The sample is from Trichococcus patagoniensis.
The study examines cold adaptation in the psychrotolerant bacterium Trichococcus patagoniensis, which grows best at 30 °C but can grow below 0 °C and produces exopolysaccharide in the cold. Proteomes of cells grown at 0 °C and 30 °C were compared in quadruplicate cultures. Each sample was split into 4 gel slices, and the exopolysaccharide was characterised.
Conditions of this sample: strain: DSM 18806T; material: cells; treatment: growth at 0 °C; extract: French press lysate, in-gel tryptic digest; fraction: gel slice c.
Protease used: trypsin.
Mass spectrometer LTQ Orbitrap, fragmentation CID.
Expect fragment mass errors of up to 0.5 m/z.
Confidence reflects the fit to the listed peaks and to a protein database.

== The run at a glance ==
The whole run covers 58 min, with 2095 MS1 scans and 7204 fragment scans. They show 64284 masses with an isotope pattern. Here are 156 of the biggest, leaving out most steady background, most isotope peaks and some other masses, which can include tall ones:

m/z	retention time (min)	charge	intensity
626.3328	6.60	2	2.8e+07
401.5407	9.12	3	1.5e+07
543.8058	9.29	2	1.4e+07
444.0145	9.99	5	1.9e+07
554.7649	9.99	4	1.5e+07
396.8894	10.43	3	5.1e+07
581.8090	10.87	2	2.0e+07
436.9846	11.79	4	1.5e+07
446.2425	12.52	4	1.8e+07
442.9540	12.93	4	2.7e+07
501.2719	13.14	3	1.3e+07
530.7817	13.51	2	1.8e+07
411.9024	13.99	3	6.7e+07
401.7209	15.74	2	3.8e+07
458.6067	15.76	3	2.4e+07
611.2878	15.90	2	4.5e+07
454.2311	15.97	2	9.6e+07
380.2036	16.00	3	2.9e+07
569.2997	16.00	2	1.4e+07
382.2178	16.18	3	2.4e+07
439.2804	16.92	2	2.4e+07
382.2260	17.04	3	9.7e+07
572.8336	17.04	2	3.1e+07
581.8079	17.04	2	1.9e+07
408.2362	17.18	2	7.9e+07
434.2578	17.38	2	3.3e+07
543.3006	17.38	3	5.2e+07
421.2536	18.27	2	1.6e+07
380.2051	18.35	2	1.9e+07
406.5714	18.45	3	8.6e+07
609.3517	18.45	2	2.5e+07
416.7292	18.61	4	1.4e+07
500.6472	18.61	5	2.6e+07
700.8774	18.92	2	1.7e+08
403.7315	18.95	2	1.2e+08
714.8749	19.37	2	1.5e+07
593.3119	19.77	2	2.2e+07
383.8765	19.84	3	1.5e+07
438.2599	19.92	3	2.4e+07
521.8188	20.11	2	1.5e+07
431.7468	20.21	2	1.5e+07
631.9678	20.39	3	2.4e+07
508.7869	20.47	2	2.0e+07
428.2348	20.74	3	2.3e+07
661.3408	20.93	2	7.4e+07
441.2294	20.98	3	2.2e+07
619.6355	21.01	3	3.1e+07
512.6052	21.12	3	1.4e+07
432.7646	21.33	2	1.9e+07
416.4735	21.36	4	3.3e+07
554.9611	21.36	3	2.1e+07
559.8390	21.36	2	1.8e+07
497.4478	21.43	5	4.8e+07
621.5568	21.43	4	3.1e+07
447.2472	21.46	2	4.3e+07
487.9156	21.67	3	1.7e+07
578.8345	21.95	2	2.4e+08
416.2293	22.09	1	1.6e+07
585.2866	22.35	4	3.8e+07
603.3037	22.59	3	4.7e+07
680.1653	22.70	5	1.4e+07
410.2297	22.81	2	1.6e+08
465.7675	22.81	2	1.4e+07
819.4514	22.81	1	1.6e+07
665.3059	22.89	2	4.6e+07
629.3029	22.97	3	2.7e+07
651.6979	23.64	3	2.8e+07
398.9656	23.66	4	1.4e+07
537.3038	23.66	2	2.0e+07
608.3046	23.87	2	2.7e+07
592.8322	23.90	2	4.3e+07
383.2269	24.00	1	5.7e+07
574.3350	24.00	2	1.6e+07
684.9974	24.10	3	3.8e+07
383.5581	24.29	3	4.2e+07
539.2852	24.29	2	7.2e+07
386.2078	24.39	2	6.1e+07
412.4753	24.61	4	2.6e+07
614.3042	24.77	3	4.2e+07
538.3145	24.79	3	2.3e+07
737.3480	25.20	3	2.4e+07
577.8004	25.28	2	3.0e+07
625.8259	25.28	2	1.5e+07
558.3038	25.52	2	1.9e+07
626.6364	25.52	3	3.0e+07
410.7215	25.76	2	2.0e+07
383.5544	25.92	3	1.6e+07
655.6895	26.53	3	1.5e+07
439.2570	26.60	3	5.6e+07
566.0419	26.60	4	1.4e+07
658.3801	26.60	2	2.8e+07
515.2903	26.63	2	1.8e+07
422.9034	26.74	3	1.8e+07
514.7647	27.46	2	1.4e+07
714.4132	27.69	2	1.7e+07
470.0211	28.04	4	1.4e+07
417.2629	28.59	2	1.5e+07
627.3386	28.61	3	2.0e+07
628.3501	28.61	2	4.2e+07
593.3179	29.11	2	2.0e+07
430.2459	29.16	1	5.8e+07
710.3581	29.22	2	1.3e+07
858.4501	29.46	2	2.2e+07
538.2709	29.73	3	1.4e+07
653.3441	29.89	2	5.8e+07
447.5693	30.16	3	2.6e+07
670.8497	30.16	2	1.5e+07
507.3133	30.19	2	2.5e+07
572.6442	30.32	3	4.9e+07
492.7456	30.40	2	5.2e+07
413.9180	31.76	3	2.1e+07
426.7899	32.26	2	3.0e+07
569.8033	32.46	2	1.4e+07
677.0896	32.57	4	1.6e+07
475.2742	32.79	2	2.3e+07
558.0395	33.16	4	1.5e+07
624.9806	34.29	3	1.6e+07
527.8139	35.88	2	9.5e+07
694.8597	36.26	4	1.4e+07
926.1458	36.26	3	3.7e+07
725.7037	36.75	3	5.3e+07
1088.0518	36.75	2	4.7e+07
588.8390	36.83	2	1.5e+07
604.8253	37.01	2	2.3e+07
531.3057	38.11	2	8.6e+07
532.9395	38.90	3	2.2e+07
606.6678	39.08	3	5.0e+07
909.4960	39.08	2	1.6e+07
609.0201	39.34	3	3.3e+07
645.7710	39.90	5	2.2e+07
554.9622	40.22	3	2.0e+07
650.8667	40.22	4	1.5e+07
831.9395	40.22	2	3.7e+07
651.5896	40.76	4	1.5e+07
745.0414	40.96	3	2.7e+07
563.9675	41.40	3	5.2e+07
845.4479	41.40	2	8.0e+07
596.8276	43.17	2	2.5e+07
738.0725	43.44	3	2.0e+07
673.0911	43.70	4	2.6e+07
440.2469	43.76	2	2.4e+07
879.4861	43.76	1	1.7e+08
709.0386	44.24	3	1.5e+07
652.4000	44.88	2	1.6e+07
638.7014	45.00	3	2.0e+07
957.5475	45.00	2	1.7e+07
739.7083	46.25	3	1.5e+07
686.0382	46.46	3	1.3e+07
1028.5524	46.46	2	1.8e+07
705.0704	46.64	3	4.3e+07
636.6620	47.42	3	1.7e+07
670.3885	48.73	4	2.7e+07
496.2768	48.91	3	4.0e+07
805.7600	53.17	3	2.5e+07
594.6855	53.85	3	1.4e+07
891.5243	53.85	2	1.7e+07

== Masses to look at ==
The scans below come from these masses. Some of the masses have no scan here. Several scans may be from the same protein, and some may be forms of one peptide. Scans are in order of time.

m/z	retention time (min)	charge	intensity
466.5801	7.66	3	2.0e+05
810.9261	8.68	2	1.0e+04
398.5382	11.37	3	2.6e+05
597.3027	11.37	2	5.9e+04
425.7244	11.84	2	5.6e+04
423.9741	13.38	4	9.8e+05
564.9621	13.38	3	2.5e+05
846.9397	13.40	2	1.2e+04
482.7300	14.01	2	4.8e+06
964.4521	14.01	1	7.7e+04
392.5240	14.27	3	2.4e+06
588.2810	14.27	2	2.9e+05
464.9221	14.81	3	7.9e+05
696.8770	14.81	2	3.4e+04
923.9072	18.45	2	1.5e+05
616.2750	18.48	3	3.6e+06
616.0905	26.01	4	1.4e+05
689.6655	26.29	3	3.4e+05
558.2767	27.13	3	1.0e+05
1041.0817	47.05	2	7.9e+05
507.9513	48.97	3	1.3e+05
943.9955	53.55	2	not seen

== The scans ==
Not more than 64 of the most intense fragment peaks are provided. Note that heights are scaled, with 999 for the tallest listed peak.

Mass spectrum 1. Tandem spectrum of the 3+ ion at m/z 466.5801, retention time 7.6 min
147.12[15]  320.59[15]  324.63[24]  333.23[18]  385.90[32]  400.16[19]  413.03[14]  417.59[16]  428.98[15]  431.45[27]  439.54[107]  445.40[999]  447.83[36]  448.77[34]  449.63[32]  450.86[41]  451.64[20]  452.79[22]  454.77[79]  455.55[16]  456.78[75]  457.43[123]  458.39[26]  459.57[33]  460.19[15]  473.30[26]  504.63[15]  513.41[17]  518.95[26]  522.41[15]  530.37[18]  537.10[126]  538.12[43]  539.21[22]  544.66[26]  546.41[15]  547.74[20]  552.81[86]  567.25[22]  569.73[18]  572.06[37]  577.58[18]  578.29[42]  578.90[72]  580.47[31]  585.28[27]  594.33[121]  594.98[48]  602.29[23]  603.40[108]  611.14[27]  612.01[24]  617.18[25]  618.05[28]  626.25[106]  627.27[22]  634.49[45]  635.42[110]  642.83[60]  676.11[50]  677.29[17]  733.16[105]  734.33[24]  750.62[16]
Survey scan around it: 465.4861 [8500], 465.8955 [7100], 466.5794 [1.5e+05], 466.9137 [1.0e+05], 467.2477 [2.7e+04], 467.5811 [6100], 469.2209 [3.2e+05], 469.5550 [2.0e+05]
Putative IDs: {"IERNYGKGSVM(+15.99)K": "firm"}
Ions assigned:
- y5, 537.10
- b11^2, 626.25
- b6, 733.16
- b10^2, 552.81
- y11^2, 642.83
- b5, 676.11
- y5 M+1, 538.12
- y10^2, 578.29
- b8^2, 459.57
- b6 M+1, 734.33
- b5 M+1, 677.29

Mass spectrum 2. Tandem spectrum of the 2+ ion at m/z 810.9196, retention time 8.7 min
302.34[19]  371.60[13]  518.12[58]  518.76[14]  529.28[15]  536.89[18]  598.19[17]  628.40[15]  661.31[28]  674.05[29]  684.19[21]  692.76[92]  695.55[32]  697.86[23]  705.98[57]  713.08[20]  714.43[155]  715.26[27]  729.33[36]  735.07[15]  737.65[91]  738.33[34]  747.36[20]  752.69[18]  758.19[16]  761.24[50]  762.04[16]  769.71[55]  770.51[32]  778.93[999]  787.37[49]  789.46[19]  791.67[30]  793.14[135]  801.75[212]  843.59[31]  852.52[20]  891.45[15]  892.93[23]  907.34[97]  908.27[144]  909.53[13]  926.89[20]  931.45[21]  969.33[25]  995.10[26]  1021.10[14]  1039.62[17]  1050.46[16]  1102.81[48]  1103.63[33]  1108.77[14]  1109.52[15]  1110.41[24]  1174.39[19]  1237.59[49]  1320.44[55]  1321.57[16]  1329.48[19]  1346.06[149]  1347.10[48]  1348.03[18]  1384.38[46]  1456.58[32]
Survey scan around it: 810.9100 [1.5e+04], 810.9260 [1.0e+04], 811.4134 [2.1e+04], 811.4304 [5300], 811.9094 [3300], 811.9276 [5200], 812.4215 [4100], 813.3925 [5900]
Putative IDs: {"VHM(+15.99)ESLGHPVAGDKK": "firm"}
Ions assigned:
- prec-18^2, 801.75
- y7, 714.43
- y9, 908.27
- b8, 907.34
- y13^2, 692.76
- b14^2, 737.65
- y5, 518.12
- y14^2, 761.24
- y12, 1237.59
- b14-18, 1456.58
- y7 M+1, 715.26
- b6, 713.08

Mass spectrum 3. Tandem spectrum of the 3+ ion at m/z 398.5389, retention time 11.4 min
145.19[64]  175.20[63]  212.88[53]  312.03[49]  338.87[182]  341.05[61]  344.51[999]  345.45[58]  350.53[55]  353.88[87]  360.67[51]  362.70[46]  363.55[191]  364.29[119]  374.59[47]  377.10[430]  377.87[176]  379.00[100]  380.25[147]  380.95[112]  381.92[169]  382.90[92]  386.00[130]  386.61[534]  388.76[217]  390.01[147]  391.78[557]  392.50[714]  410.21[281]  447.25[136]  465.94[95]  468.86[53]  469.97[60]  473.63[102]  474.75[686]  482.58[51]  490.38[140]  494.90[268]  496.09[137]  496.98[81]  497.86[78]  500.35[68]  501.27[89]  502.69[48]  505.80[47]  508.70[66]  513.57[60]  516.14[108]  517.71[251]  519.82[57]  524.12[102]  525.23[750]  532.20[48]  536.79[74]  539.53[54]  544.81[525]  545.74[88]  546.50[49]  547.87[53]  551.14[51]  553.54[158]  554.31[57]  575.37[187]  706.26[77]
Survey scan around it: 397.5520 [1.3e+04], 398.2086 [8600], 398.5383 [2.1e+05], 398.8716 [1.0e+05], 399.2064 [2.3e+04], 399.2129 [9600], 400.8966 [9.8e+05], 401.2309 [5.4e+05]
Putative IDs: {"SGTEIMGNRTK": "firm"}
Ions assigned:
- y9^2, 525.23
- prec-18^3, 392.50
- y8^2, 474.75
- b8-18^2, 386.61
- y7^2, 410.21
- y5, 575.37
- b7^2, 338.87
- b10^2, 524.12
- b9^2, 473.63
- y4-17, 501.27
- y6^2, 353.88
- y6, 706.26
- y4-18, 500.35
- b2, 145.19

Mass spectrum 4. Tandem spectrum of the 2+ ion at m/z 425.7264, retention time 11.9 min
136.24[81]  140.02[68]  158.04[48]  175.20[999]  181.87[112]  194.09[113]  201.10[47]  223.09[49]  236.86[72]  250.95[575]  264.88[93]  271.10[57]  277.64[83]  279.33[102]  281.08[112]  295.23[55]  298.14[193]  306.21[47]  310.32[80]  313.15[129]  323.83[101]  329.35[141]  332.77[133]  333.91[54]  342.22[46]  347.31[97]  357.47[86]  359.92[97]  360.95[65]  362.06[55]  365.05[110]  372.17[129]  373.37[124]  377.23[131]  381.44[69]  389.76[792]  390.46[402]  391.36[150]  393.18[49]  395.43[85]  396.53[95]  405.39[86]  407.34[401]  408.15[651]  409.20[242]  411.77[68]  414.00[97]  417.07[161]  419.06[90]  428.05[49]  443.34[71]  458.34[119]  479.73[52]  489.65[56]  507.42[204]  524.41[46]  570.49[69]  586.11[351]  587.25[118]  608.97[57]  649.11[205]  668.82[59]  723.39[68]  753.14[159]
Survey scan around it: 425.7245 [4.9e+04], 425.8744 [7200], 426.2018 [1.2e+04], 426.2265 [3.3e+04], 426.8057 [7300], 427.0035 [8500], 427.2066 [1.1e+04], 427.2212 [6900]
Putative IDs: not identified

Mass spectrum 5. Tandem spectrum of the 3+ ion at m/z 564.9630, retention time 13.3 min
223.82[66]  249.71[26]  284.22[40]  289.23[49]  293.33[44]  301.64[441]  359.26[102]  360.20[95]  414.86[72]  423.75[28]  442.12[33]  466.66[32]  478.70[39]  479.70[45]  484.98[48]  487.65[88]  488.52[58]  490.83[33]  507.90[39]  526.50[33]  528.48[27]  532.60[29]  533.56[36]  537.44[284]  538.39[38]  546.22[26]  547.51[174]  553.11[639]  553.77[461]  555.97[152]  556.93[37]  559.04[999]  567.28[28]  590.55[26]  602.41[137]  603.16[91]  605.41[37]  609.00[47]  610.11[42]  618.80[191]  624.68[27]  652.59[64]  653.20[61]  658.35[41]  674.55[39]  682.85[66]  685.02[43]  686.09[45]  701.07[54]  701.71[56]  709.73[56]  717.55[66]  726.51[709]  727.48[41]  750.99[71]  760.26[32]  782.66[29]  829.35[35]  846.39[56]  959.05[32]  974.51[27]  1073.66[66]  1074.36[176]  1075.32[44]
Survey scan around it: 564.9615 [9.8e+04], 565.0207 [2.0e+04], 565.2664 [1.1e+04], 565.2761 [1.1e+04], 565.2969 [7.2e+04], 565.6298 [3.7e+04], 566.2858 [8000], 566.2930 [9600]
Putative IDs: {"QLSQYVKEDNKANR": "firm"}
Ions assigned:
- prec-18^3, 559.04
- y12^2, 726.51
- y9^2 or b9-18^2, 537.44
- y10^2, 618.80
- y5, 602.41
- y6^2, 359.26
- b10^2 or b5-17, 603.16
- y8^2, 487.65
- y7, 846.39
- y2, 289.23
- y7^2, 423.75
- y8, 974.51

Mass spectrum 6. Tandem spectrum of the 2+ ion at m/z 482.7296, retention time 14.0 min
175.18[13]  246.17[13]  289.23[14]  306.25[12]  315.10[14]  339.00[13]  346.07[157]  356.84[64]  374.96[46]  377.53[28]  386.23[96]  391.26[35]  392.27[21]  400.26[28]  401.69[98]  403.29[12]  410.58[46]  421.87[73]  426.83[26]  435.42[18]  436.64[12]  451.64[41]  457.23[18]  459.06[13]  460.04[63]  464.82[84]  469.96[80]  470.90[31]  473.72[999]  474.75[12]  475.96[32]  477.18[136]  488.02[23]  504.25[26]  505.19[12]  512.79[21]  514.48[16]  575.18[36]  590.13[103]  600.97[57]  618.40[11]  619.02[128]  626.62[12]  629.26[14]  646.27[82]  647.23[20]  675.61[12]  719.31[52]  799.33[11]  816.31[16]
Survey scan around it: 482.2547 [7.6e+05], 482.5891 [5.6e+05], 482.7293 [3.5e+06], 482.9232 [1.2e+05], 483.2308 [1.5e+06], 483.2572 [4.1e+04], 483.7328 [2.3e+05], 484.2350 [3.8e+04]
Compared with scan 3, this peptide measures about 229.15 Da lighter. Moved by the same mass, divided by the ion's charge: that scan's y5 to 346.07 (y3 here), y6 to 477.18 (y4 here), y9^2 to 410.58 (y7^2 here).
Putative IDs: {"SGTEIMGNR": "firm"}
Ions assigned:
- prec-18^2, 473.72
- y3, 346.07
- y4, 477.18
- b6, 619.02
- y5, 590.13
- y7-18^2, 401.69
- b5-18, 469.96
- y6, 719.31
- b4, 374.96
- y7^2, 410.58
- b5-18 M+1, 470.90
- b5, 488.02

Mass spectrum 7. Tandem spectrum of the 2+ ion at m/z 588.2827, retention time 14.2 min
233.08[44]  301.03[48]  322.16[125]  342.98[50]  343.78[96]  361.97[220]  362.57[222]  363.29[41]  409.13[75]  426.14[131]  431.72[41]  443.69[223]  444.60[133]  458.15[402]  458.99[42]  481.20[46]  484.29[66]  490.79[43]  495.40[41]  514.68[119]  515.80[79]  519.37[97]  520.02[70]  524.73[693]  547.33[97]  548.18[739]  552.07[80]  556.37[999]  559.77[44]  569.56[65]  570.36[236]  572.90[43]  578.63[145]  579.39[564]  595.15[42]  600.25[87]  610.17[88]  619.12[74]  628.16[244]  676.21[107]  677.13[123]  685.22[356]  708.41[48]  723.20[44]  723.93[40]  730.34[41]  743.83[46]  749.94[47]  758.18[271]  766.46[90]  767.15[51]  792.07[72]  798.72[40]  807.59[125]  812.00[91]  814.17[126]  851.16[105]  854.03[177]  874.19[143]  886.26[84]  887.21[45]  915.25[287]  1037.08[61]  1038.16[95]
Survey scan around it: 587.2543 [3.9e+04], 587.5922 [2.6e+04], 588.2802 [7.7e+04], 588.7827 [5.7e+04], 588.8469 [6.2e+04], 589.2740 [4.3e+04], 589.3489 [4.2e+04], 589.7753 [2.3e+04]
Putative IDs: {"FLTEHPEM(+15.99)R": "firm"}
Ions assigned:
- y4, 548.18
- prec-18^2, 579.39
- y7^2, 458.15
- y5, 685.22
- y7, 915.25
- b5, 628.16
- b3, 361.97
- y6, 814.17
- y2, 322.16
- y8^2, 514.68
- b5-18, 610.17
- y5^2, 342.98
- a2, 233.08

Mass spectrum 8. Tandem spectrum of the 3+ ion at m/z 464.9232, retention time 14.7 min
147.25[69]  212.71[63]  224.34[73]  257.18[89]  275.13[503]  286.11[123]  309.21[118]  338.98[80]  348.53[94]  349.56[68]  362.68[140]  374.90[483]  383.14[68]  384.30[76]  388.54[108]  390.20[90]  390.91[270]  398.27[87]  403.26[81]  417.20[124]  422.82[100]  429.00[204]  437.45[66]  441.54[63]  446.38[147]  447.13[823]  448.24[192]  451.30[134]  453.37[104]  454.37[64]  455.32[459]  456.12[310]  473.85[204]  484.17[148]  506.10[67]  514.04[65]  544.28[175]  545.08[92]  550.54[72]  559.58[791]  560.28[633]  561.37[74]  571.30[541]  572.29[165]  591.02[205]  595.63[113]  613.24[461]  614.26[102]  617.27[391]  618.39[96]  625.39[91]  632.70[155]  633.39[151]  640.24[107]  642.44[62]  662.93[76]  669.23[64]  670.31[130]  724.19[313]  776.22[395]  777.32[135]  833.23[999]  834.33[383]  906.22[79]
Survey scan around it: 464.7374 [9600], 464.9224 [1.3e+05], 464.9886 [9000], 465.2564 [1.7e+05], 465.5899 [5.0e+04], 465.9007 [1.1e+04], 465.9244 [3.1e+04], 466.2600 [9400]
Putative IDs: {"LVRDEYGIGDKK": "firm"}
Ions assigned:
- b7, 833.23
- y4, 447.13
- b10^2, 559.58
- y5, 560.28
- y2, 275.13
- b5, 613.24
- y8^2, 455.32
- b6, 776.22
- y6, 617.27
- b7 M+1, 834.33
- y7^2, 390.91
- y10^2, 591.02
- b8^2, 473.85
- y4 M+1, 448.24
- b4, 484.17
- b6 M+1, 777.32
- b7^2, 417.20
- y6^2, 309.21
- y11^2, 640.24
- b5 M+1, 614.26
- y6 M+1, 618.39
- y3, 390.20
- y2-18, 257.18
- y5 M+1, 561.37

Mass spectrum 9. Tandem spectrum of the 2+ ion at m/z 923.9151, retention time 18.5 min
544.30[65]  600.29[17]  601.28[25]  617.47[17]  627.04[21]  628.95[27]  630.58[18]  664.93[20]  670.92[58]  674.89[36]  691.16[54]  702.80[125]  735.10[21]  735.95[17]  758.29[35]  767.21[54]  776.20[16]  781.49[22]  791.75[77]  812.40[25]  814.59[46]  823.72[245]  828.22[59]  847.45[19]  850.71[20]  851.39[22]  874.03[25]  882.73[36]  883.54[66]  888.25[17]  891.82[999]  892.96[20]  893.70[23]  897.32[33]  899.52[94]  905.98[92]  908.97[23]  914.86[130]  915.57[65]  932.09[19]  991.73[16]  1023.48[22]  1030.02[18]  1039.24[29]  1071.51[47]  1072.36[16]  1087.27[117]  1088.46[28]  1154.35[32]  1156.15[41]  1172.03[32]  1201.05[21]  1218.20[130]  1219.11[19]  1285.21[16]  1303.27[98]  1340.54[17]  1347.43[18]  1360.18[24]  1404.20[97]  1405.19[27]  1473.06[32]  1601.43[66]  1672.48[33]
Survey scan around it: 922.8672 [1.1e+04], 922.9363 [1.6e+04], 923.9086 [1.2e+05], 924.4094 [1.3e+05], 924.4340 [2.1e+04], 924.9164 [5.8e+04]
Putative IDs: {"AEIEGEM(+15.99)GDSHMGLQAR": "good", "AEIEGEMGDSHM(+15.99)GLQAR": "speculative"}
The site of the modification is ambiguous.
Ions assigned under the best match:
- y15^2, 823.72
- prec-18^2, 914.86
- y11, 1218.20
- y13^2, 702.80
- b12, 1303.27
- y13, 1404.20
- y8, 899.52
- b15, 1601.43
- y5, 544.30
- y14^2, 767.21
- b16, 1672.48
- b11-18, 1154.35
- b6, 628.95
- y13 M+1, 1405.19
- y7, 812.40
- b13, 1360.18
- y11 M+1, 1219.11

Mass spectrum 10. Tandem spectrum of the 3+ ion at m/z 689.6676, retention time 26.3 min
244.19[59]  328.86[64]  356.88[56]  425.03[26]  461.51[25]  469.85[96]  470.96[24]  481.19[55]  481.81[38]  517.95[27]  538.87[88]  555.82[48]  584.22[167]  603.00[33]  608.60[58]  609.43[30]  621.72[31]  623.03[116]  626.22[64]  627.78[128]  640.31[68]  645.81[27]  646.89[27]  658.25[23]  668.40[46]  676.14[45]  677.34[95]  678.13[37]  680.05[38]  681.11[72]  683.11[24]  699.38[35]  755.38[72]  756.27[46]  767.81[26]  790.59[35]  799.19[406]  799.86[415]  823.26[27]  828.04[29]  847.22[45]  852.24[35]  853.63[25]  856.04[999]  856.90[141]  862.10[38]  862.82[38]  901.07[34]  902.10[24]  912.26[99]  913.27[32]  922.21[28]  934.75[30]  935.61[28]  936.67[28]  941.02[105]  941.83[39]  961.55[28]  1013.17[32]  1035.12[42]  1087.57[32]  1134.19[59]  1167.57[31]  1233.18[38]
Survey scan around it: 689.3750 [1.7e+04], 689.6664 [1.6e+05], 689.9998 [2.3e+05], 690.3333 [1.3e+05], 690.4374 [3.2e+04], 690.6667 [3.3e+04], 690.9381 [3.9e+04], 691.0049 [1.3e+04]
Putative IDs: {"DAGLLSM(+15.99)ATDDPKEPTAYR": "good"}
Ions assigned:
- y15^2, 856.04
- y14^2, 799.86
- y17^3, 627.78
- y17^2, 941.02
- y16^2, 912.26
- b5, 469.85
- y9^2, 538.87
- b4, 356.88
- b5 M+1, 470.96

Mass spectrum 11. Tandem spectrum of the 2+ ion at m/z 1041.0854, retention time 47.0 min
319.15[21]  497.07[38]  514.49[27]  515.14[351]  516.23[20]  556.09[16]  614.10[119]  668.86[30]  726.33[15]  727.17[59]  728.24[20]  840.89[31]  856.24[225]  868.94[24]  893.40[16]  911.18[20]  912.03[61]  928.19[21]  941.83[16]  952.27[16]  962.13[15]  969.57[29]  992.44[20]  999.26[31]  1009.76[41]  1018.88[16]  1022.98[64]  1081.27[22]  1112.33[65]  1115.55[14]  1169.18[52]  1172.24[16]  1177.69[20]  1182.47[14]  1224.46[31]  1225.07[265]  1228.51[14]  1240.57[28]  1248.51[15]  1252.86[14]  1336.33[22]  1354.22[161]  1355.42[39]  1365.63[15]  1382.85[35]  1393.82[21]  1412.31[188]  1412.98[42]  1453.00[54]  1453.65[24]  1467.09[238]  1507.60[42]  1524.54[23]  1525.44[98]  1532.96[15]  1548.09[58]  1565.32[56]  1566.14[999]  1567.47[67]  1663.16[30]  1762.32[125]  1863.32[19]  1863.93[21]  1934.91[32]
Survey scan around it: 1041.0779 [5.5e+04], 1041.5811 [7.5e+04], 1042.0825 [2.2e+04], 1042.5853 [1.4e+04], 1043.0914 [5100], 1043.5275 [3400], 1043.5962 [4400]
Putative IDs: {"LAEEILGDAEAIELVPVTAK": "firm"}
Ions assigned:
- y5, 515.14
- y8, 856.24
- y14, 1412.31
- b13, 1354.22
- y6, 614.10
- y15, 1525.44
- b11, 1112.33
- b9, 912.03
- y7, 727.17
- y15-18, 1507.60
- y5-18, 497.07
- b19, 1934.91
- y9, 969.57
- y12, 1240.57
- b13-18, 1336.33
- b18, 1863.93
- y3, 319.15
- y5 M+1, 516.23
- y7 M+1, 728.24
- b5, 556.09

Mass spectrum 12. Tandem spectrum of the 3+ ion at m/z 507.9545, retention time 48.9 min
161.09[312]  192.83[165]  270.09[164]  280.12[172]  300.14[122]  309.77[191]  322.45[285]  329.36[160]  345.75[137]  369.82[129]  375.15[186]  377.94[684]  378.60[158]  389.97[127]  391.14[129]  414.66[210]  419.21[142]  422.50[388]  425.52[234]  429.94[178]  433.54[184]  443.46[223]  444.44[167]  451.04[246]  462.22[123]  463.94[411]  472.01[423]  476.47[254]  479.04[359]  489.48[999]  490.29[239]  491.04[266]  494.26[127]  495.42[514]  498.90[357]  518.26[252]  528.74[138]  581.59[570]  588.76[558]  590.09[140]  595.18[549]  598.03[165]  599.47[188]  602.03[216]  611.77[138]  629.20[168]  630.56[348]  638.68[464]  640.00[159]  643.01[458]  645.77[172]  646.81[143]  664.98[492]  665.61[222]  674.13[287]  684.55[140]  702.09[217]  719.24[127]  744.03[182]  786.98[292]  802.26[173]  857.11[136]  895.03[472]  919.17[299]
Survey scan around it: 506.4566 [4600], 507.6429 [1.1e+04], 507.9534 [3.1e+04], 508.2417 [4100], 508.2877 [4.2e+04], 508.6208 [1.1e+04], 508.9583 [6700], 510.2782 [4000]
Putative IDs: {"FVVPISTLFQGASR": "good"}
Ions assigned:
- y11^2, 588.76
- b11^2, 595.18
- y6, 664.98
- y12^2, 638.68
- b6, 643.01
- b12^2, 630.56
- b13^2, 674.13
- b7, 744.03
- b8, 857.11
- y4, 389.97

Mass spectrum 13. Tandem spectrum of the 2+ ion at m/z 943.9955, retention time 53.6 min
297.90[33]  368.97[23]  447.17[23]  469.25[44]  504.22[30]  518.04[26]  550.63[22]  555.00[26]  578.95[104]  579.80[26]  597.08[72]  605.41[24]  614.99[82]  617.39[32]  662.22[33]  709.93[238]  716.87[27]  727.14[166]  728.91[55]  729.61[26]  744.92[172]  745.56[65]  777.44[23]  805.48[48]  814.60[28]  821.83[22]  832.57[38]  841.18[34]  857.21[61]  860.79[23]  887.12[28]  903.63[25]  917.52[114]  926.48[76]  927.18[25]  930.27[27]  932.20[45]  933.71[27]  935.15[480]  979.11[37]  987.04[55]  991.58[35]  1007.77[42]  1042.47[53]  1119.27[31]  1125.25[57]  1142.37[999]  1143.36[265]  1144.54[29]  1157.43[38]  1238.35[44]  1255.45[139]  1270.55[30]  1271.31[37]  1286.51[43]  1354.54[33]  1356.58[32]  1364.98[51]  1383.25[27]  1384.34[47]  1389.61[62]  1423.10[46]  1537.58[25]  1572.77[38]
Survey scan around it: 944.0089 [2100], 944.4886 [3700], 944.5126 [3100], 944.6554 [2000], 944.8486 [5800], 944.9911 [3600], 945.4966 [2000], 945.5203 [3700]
Putative IDs: {"QWDTTLPLAMIIGNEGK": "firm"}
Ions assigned:
- y11, 1142.37
- prec-18^2, 935.15
- y11 M+1, 1143.36
- b6, 744.92
- b6-18, 727.14
- y12, 1255.45
- b5-17, 614.99
- y9, 932.20
- b10, 1157.43
- y15, 1572.77
- b2-17, 297.90
- y13, 1356.58
- y5, 504.22
- b11, 1270.55
- b14-17, 1537.58
- y4, 447.17

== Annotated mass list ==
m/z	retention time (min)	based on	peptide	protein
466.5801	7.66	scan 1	IERNYGKGSVM(+15.99)K	recA
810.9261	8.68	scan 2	VHM(+15.99)ESLGHPVAGDKK	Pseudouridine synthase (A0A2T5I9Y5)
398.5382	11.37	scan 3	SGTEIMGNRTK	recA
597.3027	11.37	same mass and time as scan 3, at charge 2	SGTEIMGNRTK	recA
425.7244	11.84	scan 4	unknown	-
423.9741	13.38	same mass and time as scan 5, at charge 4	QLSQYVKEDNKANR	Pseudouridine synthase (A0A2T5I9Y5)
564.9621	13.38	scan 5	QLSQYVKEDNKANR	Pseudouridine synthase (A0A2T5I9Y5)
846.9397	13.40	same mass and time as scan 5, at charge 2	QLSQYVKEDNKANR	Pseudouridine synthase (A0A2T5I9Y5)
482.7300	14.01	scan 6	SGTEIMGNR	recA
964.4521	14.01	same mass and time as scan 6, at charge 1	SGTEIMGNR	recA
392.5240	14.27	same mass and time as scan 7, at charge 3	FLTEHPEM(+15.99)R	recA
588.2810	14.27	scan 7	FLTEHPEM(+15.99)R	recA
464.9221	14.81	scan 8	LVRDEYGIGDKK	recA
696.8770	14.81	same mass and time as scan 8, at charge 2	LVRDEYGIGDKK	recA
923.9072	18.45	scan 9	AEIEGEM(+15.99)GDSHMGLQAR (site uncertain)	recA
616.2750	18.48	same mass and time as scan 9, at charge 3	AEIEGEM(+15.99)GDSHMGLQAR (site uncertain)	recA
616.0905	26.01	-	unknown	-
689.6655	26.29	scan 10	DAGLLSM(+15.99)ATDDPKEPTAYR	Pseudouridine synthase (A0A2T5I9Y5)
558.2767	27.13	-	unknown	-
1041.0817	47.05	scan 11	LAEEILGDAEAIELVPVTAK	Amino acid ABC transporter substrate-binding protein (PAAT family) (A0A2T5IHG3)
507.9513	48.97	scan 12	FVVPISTLFQGASR	aroA
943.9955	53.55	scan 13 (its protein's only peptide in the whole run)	QWDTTLPLAMIIGNEGK	23S rRNA (Guanosine2251-2'-O)-methyltransferase (A0A2T5IJJ1) (rests on one peptide)

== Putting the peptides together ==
- Scans 1, 3, 6, 7, 8 and 9: 6 peptides of Protein RecA (recA, A0A2T5ILH1). These scans cover residues 19-30, 155-171, 235-245, 310-318 and 324-335 of its 356 residues.
- Scans 2, 5 and 10: 3 peptides of Pseudouridine synthase (C8U37_12715, A0A2T5I9Y5). These scans cover residues 120-152 and 261-275 of its 319 residues.